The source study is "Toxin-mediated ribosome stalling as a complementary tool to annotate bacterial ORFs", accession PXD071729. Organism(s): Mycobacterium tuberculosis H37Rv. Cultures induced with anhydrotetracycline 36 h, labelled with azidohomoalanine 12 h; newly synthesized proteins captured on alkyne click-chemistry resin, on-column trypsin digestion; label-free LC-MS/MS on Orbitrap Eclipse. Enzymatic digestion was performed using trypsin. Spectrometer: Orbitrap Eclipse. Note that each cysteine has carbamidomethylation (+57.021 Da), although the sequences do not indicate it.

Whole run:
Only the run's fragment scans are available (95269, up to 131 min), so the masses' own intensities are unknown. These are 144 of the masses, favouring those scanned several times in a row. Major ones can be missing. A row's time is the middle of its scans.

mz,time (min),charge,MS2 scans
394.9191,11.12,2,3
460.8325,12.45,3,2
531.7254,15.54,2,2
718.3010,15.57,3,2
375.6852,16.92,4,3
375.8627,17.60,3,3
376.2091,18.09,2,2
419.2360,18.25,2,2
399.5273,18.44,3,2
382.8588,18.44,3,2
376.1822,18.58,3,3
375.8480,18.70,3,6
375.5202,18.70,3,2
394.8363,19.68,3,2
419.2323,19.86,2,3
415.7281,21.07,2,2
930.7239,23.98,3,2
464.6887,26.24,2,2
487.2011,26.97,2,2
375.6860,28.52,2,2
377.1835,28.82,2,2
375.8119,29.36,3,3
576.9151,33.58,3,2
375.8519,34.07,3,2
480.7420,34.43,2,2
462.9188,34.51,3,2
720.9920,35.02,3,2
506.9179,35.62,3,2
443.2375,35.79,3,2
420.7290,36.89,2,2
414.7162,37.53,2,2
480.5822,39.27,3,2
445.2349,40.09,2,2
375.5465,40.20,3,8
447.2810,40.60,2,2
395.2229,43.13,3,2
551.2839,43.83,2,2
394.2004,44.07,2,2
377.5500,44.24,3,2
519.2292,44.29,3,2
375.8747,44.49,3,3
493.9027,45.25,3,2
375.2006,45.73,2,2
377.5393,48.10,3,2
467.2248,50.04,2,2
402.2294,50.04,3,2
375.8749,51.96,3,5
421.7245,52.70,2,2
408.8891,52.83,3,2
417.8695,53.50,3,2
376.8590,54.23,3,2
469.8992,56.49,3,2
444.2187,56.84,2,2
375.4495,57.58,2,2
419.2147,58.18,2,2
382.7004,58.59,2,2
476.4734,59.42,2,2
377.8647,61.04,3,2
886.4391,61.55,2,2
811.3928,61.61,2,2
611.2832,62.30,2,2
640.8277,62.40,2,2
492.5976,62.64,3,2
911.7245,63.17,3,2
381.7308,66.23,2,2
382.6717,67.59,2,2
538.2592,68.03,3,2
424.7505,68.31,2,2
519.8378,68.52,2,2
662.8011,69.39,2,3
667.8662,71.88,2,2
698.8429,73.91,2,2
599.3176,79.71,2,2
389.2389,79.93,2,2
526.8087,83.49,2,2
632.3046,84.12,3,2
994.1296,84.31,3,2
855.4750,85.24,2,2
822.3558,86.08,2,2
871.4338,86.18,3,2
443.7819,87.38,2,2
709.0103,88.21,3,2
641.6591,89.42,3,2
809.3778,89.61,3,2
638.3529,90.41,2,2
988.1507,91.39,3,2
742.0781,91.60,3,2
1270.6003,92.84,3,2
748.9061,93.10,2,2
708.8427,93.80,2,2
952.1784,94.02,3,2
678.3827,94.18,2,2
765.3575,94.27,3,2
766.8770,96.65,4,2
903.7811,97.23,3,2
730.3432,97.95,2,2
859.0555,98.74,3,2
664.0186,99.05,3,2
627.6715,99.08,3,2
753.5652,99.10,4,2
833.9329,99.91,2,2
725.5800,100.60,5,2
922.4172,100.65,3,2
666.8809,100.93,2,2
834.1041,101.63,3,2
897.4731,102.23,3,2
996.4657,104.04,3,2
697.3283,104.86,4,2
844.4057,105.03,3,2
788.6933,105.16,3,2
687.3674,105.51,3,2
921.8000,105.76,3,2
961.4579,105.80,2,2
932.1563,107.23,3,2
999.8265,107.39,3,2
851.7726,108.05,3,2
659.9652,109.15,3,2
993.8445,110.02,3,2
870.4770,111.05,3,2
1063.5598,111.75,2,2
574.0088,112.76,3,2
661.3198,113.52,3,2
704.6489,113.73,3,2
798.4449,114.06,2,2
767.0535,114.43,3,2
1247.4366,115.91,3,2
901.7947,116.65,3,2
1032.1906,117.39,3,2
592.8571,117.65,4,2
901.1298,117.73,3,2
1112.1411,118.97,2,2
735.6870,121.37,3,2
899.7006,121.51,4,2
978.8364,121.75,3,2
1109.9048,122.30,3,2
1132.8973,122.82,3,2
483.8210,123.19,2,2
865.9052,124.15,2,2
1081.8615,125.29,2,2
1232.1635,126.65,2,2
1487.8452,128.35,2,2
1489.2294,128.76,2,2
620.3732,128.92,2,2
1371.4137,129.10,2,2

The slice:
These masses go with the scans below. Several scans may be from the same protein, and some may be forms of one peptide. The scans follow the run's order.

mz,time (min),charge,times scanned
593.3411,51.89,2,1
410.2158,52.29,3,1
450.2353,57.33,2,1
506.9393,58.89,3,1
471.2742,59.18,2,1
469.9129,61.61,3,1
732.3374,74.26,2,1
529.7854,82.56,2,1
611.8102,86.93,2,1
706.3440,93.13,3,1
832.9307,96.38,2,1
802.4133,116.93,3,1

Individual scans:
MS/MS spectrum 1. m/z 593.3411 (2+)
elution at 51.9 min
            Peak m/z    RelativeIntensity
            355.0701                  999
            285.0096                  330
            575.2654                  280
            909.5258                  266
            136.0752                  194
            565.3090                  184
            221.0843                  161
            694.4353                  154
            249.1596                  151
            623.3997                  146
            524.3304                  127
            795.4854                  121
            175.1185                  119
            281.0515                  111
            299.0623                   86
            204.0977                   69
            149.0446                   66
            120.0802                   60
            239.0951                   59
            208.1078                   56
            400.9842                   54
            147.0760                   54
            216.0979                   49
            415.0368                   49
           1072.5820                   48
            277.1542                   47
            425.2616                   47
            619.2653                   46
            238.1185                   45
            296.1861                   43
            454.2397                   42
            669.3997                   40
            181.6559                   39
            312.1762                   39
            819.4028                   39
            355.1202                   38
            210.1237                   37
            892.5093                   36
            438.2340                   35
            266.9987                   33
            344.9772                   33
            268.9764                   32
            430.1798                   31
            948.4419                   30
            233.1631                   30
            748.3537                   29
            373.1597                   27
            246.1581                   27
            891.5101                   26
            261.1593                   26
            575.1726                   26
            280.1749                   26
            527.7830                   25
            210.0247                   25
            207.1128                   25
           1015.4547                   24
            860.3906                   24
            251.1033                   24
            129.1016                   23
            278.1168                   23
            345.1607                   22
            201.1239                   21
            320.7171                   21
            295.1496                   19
Ion assignments: 175.12 y1 +R | 312.18 y2 +H | 425.26 y3 +I | 524.33 y4 +V | 623.40 y5 +V | 694.44 y6 +A | 795.49 y7 +T | 909.53 y8 +N | 1072.58 y9 +Y | 277.15 b2 +IY | 295.15 y2-NH3 | 891.51 y8-H2O | 249.16 a2 | 136.08 immonium Y
Candidates: {"IYNTAVVIHR": "high, 99%"}
Protein: Glutamine-dependent NAD(+) synthetase (nadE, P9WJJ3)

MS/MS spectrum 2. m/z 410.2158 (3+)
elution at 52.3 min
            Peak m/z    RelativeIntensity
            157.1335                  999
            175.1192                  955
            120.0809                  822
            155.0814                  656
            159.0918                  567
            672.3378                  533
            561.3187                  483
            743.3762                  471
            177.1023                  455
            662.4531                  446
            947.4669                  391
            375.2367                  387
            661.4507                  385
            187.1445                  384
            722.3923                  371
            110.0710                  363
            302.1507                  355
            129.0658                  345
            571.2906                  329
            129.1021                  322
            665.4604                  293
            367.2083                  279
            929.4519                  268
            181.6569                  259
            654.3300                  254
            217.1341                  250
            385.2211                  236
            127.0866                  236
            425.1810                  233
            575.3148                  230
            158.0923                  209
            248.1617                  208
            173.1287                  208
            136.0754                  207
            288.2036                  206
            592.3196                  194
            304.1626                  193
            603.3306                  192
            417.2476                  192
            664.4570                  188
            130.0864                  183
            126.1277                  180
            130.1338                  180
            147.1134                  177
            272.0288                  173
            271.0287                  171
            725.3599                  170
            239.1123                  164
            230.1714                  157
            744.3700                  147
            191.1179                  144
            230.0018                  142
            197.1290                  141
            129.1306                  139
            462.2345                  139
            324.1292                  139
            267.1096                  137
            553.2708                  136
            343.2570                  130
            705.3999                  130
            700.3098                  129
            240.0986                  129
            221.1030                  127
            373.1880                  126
Ion assignments: 147.11 y1 +K | 248.16 y2 +T | 385.22 y3 +H | 571.29 y5 +GE | 672.34 y6 +T | 743.38 y7 +A | 947.47 y9 +GF | 129.10 y1-H2O | 130.09 y1-NH3 | 367.21 y3-H2O | 553.27 y5-H2O | 654.33 y6-H2O | 725.36 y7-H2O | 929.45 y9-H2O | 157.13 a2 | 302.15 int. PGF | 373.19 int. PGFA | 425.18 int. TGEH | 110.07 immonium H | 120.08 immonium F
Candidates: {"ALPGFATGEHTK": "high, 99%"}
Protein: Glutamine-dependent NAD(+) synthetase (nadE, P9WJJ3)

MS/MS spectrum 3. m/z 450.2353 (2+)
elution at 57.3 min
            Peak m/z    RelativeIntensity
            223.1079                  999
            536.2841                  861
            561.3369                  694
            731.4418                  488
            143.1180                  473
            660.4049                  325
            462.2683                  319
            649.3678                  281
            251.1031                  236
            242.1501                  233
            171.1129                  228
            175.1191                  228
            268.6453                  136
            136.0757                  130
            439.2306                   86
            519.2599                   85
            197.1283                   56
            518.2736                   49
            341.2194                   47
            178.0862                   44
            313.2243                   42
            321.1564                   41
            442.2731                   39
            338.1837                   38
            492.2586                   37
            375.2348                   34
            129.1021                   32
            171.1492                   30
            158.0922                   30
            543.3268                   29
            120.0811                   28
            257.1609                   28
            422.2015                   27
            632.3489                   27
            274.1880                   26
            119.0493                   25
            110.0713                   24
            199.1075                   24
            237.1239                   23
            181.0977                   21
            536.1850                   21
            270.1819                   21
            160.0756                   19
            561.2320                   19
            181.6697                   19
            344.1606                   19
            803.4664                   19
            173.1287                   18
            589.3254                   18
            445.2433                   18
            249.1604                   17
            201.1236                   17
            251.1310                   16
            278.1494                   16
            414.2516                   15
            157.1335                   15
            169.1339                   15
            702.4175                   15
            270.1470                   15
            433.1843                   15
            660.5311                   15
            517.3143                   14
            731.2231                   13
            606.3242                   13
Ion assignments: 175.12 y1 +R | 338.18 y2 +Y | 439.23 y3 +T | 536.28 y4 +P | 268.65 y4++ | 649.37 y5 +L | 251.10 b2 +SY | 158.09 y1-NH3 | 321.16 y2-NH3 | 422.20 y3-NH3 | 518.27 y4-H2O | 519.26 y4-NH3 | 223.11 a2 | 171.11 int. PT-CO | 181.10 int. PT-H2O | 199.11 int. PT | 136.08 immonium Y
Candidates: {"SYLPTYR": "high, 99%"}
Protein: Glutamine-dependent NAD(+) synthetase (nadE, P9WJJ3)

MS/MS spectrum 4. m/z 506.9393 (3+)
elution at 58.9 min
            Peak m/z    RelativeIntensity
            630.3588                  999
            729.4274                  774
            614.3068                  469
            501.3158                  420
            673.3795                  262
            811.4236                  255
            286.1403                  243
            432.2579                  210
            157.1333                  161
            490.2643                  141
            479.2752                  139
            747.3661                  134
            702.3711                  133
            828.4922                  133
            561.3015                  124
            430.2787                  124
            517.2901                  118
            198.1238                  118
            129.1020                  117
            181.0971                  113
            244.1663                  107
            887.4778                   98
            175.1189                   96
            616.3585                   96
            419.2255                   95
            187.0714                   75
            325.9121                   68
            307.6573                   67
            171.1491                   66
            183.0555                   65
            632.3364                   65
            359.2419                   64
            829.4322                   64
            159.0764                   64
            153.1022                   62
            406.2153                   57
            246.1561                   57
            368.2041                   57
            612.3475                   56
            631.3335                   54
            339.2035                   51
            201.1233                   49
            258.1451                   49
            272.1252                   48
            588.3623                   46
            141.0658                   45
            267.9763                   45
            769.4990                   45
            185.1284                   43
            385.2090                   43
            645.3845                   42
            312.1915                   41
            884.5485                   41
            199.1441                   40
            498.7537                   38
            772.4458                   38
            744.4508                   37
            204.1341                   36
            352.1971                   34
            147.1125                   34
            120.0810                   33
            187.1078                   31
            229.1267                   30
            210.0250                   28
Ion assignments: 147.11 y1 +K | 204.13 y2 +G | 419.23 y5 +GSA | 490.26 y6 +A | 561.30 y7 +A | 632.34 y8 +A | 747.37 y9 +D | 517.29 b5 | 616.36 b6 +V | 673.38 b7 +G | 772.45 b8 +V | 887.48 b9 +D | 129.10 y1-H2O | 187.11 y2-NH3 | 258.15 y3-NH3 | 120.08 b2-NH3++ | 614.31 b14-NH3++ | 588.36 a6 | 645.38 a7 | 744.45 a8 | 272.13 int. GVD | 286.14 int. VDA
Candidates: {"RVGFGVGVDAAAGSAGK": "high, 99%"}
Protein: Conserved protein TB9.4 (TB9.4, Q6MWZ8)

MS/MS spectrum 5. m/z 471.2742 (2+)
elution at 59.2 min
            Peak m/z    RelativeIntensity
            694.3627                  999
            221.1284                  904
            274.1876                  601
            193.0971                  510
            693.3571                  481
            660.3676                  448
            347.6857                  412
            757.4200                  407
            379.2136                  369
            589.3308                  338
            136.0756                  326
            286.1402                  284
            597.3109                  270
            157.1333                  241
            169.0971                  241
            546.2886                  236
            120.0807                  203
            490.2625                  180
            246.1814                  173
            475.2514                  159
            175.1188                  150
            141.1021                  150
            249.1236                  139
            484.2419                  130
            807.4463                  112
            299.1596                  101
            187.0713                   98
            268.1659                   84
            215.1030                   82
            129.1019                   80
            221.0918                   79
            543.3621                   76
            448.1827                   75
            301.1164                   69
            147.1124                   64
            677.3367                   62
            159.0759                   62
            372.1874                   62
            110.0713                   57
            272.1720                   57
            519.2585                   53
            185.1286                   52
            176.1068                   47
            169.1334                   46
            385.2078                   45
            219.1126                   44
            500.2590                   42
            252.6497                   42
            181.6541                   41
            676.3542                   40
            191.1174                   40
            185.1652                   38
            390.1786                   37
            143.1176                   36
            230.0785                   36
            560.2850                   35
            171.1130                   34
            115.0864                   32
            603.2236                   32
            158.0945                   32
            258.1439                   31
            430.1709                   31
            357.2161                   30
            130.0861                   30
Ion assignments: 175.12 y1 +R | 274.19 y2 +V | 490.26 y4 +TD | 589.33 y5 +V | 660.37 y6 +A | 757.42 y7 +P | 379.21 y7++ | 185.13 b2 +AL | 158.09 y1-NH3 | 372.19 y3-NH3 | 157.13 a2 | 268.17 int. PAV | 484.24 int. PAVTD
Candidates: {"ALPAVTDVR": "high, 99%"}
Protein: Adenosylmethionine-8-amino-7-oxononanoate aminotransferase (bioA, P9WQ81)
Probable second peptide in the scan: GYVDAVIPPSHTR/3 at m/z 471.25, with 221.09 b2 | 500.26 y4 | 597.31 y5 | 694.36 y6 | 807.45 y7

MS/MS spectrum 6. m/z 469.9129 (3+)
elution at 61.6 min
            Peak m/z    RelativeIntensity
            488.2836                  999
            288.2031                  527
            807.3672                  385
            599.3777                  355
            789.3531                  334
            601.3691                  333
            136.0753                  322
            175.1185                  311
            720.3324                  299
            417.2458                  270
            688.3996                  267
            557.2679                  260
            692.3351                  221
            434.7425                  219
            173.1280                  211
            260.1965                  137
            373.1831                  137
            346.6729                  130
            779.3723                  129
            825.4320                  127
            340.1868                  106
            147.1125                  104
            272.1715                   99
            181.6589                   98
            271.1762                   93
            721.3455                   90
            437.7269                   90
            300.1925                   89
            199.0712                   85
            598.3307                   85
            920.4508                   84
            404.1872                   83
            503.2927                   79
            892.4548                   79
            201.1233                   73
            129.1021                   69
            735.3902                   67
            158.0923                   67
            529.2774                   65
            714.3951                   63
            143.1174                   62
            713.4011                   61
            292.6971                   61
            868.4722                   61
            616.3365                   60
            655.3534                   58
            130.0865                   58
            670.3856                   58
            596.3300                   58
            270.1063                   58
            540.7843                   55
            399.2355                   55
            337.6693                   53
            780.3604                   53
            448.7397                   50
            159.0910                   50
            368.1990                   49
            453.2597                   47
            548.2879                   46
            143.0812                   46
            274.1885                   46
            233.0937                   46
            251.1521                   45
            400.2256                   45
Ion assignments: 175.12 y1 +R | 288.20 y2 +I | 417.25 y3 +E | 488.28 y4 +A | 601.37 y5 +L | 688.40 y6 +S | 596.33 y10++ | 373.18 b3 +SER | 557.27 b5 +PS | 720.33 b6 +Y | 807.37 b7 +S | 404.19 b7++ | 920.45 b8 +L | 158.09 y1-NH3 | 271.18 y2-NH3 | 399.24 y3-H2O | 670.39 y6-H2O | 199.07 b2-H2O | 789.35 b7-H2O | 529.28 a5 | 692.34 a6 | 779.37 a7 | 892.45 a8 | 173.13 int. SL-CO | 201.12 int. SL | 136.08 immonium Y
Candidates: {"SERPSYSLAEIR": "high, 99%"}
Protein: Glutamine-dependent NAD(+) synthetase (nadE, P9WJJ3)

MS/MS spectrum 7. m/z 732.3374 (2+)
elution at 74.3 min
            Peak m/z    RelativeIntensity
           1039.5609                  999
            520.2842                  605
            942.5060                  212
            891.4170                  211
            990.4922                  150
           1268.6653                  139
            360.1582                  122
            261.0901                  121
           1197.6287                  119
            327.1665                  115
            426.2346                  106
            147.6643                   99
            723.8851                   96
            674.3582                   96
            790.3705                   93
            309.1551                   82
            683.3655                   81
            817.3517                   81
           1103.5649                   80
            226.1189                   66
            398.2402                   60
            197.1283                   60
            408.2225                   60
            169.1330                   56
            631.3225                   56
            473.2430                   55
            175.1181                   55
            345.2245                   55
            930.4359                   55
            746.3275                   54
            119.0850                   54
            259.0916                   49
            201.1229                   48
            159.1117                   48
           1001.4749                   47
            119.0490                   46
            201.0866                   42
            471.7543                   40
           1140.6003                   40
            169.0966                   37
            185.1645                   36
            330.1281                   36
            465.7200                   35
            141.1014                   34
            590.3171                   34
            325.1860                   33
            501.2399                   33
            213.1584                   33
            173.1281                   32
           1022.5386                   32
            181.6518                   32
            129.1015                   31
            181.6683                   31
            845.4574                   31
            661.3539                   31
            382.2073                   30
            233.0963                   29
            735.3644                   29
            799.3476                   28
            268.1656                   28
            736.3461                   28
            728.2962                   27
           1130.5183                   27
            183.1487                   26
Ion assignments: 817.35 b9 | 930.44 b10 +L | 1001.47 b11 +A | 1130.52 b12 +E | 728.30 b8-H2O | 799.35 b9-H2O
Candidates: {"AACAESGVALAEEVS": "fairly high, 90%"}
Protein: Ribonuclease VapC32 (vapC32, P9WF73)
Probable second peptide in the scan: VPAGTPPITPEMVR/2 at m/z 732.90, with 175.12 y1 | 197.13 b2 | 268.17 b3 | 325.19 b4 | 426.23 b5 | 631.32 y5 | 845.46 y7 | 942.51 y8 | 1039.56 y9 | 1197.63 y11 | 1268.67 y12

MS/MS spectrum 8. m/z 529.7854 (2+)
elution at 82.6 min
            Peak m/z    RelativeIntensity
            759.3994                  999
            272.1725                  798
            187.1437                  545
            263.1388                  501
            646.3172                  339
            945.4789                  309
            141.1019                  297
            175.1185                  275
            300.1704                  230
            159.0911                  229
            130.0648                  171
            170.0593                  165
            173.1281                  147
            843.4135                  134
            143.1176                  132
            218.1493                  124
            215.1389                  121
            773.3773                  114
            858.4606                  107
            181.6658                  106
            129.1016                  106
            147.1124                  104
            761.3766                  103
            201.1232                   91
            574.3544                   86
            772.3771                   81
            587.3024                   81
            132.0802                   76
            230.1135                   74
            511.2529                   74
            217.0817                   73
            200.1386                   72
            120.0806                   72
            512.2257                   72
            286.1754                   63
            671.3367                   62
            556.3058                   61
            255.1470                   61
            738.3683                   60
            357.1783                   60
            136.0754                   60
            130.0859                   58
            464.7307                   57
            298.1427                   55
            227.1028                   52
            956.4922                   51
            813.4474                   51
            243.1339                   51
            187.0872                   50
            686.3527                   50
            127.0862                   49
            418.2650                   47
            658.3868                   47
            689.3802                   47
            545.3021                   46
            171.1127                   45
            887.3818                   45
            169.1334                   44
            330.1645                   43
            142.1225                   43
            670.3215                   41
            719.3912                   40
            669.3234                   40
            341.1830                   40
Ion assignments: 175.12 y1 +R | 646.32 y5 | 759.40 y6 +L | 945.48 y7 +W | 300.17 b2 +IW | 464.73 y7-NH3++ | 272.17 a2 | 357.18 int. LDQ | 159.09 immonium W
Candidates: {"IWLDQIDR": "fairly high, 95%"}
Protein: Glutamine-dependent NAD(+) synthetase (nadE, P9WJJ3)

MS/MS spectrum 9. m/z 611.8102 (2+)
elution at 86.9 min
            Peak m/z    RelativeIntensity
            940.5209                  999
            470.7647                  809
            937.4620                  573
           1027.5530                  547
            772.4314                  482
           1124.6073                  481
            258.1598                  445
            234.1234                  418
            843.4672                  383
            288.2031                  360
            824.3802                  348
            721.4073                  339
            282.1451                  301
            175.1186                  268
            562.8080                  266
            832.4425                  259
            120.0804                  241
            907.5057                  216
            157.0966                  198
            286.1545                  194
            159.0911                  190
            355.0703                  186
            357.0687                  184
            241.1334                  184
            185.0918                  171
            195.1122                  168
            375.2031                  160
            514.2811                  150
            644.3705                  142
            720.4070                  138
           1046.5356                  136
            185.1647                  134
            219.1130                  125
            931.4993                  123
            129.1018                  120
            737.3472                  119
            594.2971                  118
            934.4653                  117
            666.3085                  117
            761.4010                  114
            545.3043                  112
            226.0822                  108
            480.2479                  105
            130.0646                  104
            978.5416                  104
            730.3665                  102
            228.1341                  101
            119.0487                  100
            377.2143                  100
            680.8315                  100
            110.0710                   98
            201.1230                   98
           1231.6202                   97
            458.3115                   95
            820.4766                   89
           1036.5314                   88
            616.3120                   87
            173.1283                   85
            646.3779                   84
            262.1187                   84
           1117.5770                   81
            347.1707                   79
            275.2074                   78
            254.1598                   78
Ion assignments: 480.25 y4 | 666.31 y6 +GE | 737.35 y7 +A | 824.38 y8 +S | 937.46 y9 +I | 1036.53 y10 +V | 286.15 b2 +WV | 129.10 y1-H2O | 258.16 a2 | 120.08 immonium F | 159.09 immonium W
Candidates: {"WVISAGEFGEK": "high, 99%"}
Protein: Glutamine-dependent NAD(+) synthetase (nadE, P9WJJ3)
Probable second peptide in the scan: NFLVENADVADEIEKK/3 at m/z 611.98, with 262.12 b2 | 275.21 y2 | 375.20 b3 | 646.38 y5 | 761.40 y6 | 832.44 y7 | 1046.54 y9 | 1117.58 y10 | 1231.62 y11

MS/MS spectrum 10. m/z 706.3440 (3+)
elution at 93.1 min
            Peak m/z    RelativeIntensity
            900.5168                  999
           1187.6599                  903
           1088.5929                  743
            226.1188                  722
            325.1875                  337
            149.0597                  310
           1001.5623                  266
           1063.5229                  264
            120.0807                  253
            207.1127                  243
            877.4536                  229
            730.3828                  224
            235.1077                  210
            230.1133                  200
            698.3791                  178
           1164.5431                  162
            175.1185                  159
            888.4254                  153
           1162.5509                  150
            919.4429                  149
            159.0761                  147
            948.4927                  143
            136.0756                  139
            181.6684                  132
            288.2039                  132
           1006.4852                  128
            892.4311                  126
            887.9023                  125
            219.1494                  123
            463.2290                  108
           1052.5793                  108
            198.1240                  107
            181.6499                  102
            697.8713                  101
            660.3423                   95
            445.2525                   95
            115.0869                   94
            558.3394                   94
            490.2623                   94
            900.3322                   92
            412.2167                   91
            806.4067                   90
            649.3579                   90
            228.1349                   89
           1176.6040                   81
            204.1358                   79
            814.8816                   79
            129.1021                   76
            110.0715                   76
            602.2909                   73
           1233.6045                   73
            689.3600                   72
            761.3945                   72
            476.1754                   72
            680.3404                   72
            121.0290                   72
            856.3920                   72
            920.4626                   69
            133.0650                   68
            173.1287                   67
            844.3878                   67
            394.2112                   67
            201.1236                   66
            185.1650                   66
Ion assignments: 204.14 y2 +GK | 463.23 y4 +CV | 919.44 y8 | 1006.49 y9 +S | 1162.55 y11 +GV | 1233.60 y12 +A | 887.90 y17++ | 159.08 b2 +TG | 230.11 b3 +A | 490.26 b5 +LF | 129.10 y1-H2O | 325.19 b4-H2O | 110.07 immonium H | 120.08 immonium F
Candidates: {"TGALFAADHAGVSPDIMCVGK": "high, 99%"}
Protein: Adenosylmethionine-8-amino-7-oxononanoate aminotransferase (bioA, P9WQ81)
Probable second peptide in the scan: AYLDAFGDIGAAAR/2 at m/z 705.85, with 175.12 y1 | 235.11 b2 | 445.25 y5 | 730.38 y8 | 877.45 y9 | 948.49 y10 | 1176.60 y12

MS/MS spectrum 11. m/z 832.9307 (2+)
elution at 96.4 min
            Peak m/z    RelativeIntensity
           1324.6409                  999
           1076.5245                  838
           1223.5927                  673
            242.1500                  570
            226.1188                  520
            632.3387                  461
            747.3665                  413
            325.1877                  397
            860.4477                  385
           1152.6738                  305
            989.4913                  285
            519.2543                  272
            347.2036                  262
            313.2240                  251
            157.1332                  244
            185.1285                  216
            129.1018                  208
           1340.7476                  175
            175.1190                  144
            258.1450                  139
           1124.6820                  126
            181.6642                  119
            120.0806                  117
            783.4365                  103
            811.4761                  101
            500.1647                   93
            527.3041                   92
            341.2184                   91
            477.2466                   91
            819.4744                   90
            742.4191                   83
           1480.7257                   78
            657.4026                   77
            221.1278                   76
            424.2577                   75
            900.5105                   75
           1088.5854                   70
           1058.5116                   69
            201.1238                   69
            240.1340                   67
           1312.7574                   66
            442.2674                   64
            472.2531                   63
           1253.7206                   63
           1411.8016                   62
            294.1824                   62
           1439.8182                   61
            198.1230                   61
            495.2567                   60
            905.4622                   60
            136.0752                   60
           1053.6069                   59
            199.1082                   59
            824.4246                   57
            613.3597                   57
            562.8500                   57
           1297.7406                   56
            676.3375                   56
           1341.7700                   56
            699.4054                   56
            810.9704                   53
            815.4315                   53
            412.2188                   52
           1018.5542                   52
Ion assignments: 175.12 y1 +R | 347.20 y3 +TA | 519.25 y5 +GD | 632.34 y6 +I | 747.37 y7 +D | 860.45 y8 +I | 989.49 y9 +E | 1076.52 y10 +S | 1223.59 y11 +F | 1324.64 y12 +T | 1480.73 y14 +GV | 185.13 b2 +AL | 242.15 b3 +G | 341.22 b4 +V | 442.27 b5 +T | 1058.51 y10-H2O | 424.26 b5-H2O | 157.13 a2 | 313.22 a4 | 824.42 precursor-NH3++ | 201.12 int. VT | 240.13 int. GVT-H2O | 258.15 int. GVT | 120.08 immonium F
Candidates: {"ALGVTFSEIDIGDTAR": "high, 99%"}
Protein: Glutamine-dependent NAD(+) synthetase (nadE, P9WJJ3)

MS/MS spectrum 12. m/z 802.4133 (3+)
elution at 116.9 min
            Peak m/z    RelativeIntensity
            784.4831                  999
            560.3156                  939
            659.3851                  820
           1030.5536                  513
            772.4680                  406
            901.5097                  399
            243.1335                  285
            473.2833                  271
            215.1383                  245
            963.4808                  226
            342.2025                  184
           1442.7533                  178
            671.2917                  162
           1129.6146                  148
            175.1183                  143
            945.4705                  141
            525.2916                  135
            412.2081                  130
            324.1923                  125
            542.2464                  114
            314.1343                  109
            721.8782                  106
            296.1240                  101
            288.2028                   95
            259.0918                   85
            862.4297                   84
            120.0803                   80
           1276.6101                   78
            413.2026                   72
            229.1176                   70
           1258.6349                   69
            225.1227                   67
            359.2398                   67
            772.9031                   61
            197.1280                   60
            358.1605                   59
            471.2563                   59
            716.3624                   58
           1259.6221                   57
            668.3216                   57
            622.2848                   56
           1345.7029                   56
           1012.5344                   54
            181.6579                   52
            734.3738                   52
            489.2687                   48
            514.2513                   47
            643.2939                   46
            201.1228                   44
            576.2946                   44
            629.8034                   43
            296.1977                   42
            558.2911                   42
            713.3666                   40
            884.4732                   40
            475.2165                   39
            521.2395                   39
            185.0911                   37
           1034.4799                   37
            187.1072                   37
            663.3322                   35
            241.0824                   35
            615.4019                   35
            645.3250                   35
Ion assignments: 175.12 y1 +R | 288.20 y2 +L | 359.24 y3 +A | 473.28 y4 +N | 560.32 y5 +S | 659.39 y6 +V | 772.47 y7 +L | 901.51 y8 +E | 1030.55 y9 +E | 1129.61 y10 +V | 1345.70 y12 +SE | 1442.75 y13 +P | 721.88 y13++ | 243.13 b2 +EL | 342.20 b3 +V | 489.27 b4 +F | 576.29 b5 +S | 663.33 b6 +S | 734.37 b7 +A | 862.43 b8 +Q | 963.48 b9 +T | 1276.61 b12 +PSE | 884.47 y8-NH3 | 1012.53 y9-H2O | 713.37 y13-NH3++ | 225.12 b2-H2O | 324.19 b3-H2O | 471.26 b4-H2O | 558.29 b5-H2O | 645.33 b6-H2O | 716.36 b7-H2O | 945.47 b9-H2O | 215.14 a2 | 185.09 int. PS | 187.11 int. VS | 201.12 int. EV-CO | 229.12 int. EV | 241.08 int. EE-H2O | 259.09 int. EE | 296.12 int. PSE-H2O | 314.13 int. PSE | 358.16 int. EVE | 413.20 int. PSEV | 542.25 int. PSEVE | 671.29 int. PSEVEE | 120.08 immonium F
Candidates: {"ELVFSSAQTPSEVEELVSNALR": "high, 99%"}
Protein: Conserved protein TB9.4 (TB9.4, Q6MWZ8)

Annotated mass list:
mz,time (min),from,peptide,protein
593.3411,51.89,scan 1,IYNTAVVIHR,nadE
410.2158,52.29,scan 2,ALPGFATGEHTK,nadE
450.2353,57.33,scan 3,SYLPTYR,nadE
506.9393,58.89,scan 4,RVGFGVGVDAAAGSAGK,TB9.4
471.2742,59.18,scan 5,ALPAVTDVR,bioA
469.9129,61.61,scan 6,SERPSYSLAEIR,nadE
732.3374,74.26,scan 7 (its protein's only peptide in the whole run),AACAESGVALAEEVS,vapC32 (rests on one peptide)
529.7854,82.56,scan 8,IWLDQIDR,nadE
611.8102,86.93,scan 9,WVISAGEFGEK,nadE
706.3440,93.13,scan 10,TGALFAADHAGVSPDIMCVGK,bioA
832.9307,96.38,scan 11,ALGVTFSEIDIGDTAR,nadE
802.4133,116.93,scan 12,ELVFSSAQTPSEVEELVSNALR,TB9.4

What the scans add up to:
- Scans 1, 2, 3, 6, 8, 9 and 11: 7 peptides of Glutamine-dependent NAD(+) synthetase (nadE, P9WJJ3). These scans cover residues 103-112, 122-128, 398-409, 418-433, 519-529, 607-618 and 667-674 of its 679 residues.
- Scans 4 and 12: 2 peptides of Conserved protein TB9.4 (TB9.4, Q6MWZ8). These scans cover residues 13-34 and 69-85 of its 90 residues.
- Scans 5 and 10: 2 peptides of Adenosylmethionine-8-amino-7-oxononanoate aminotransferase (bioA, P9WQ81). These scans cover residues 263-283 and 361-369 of its 437 residues.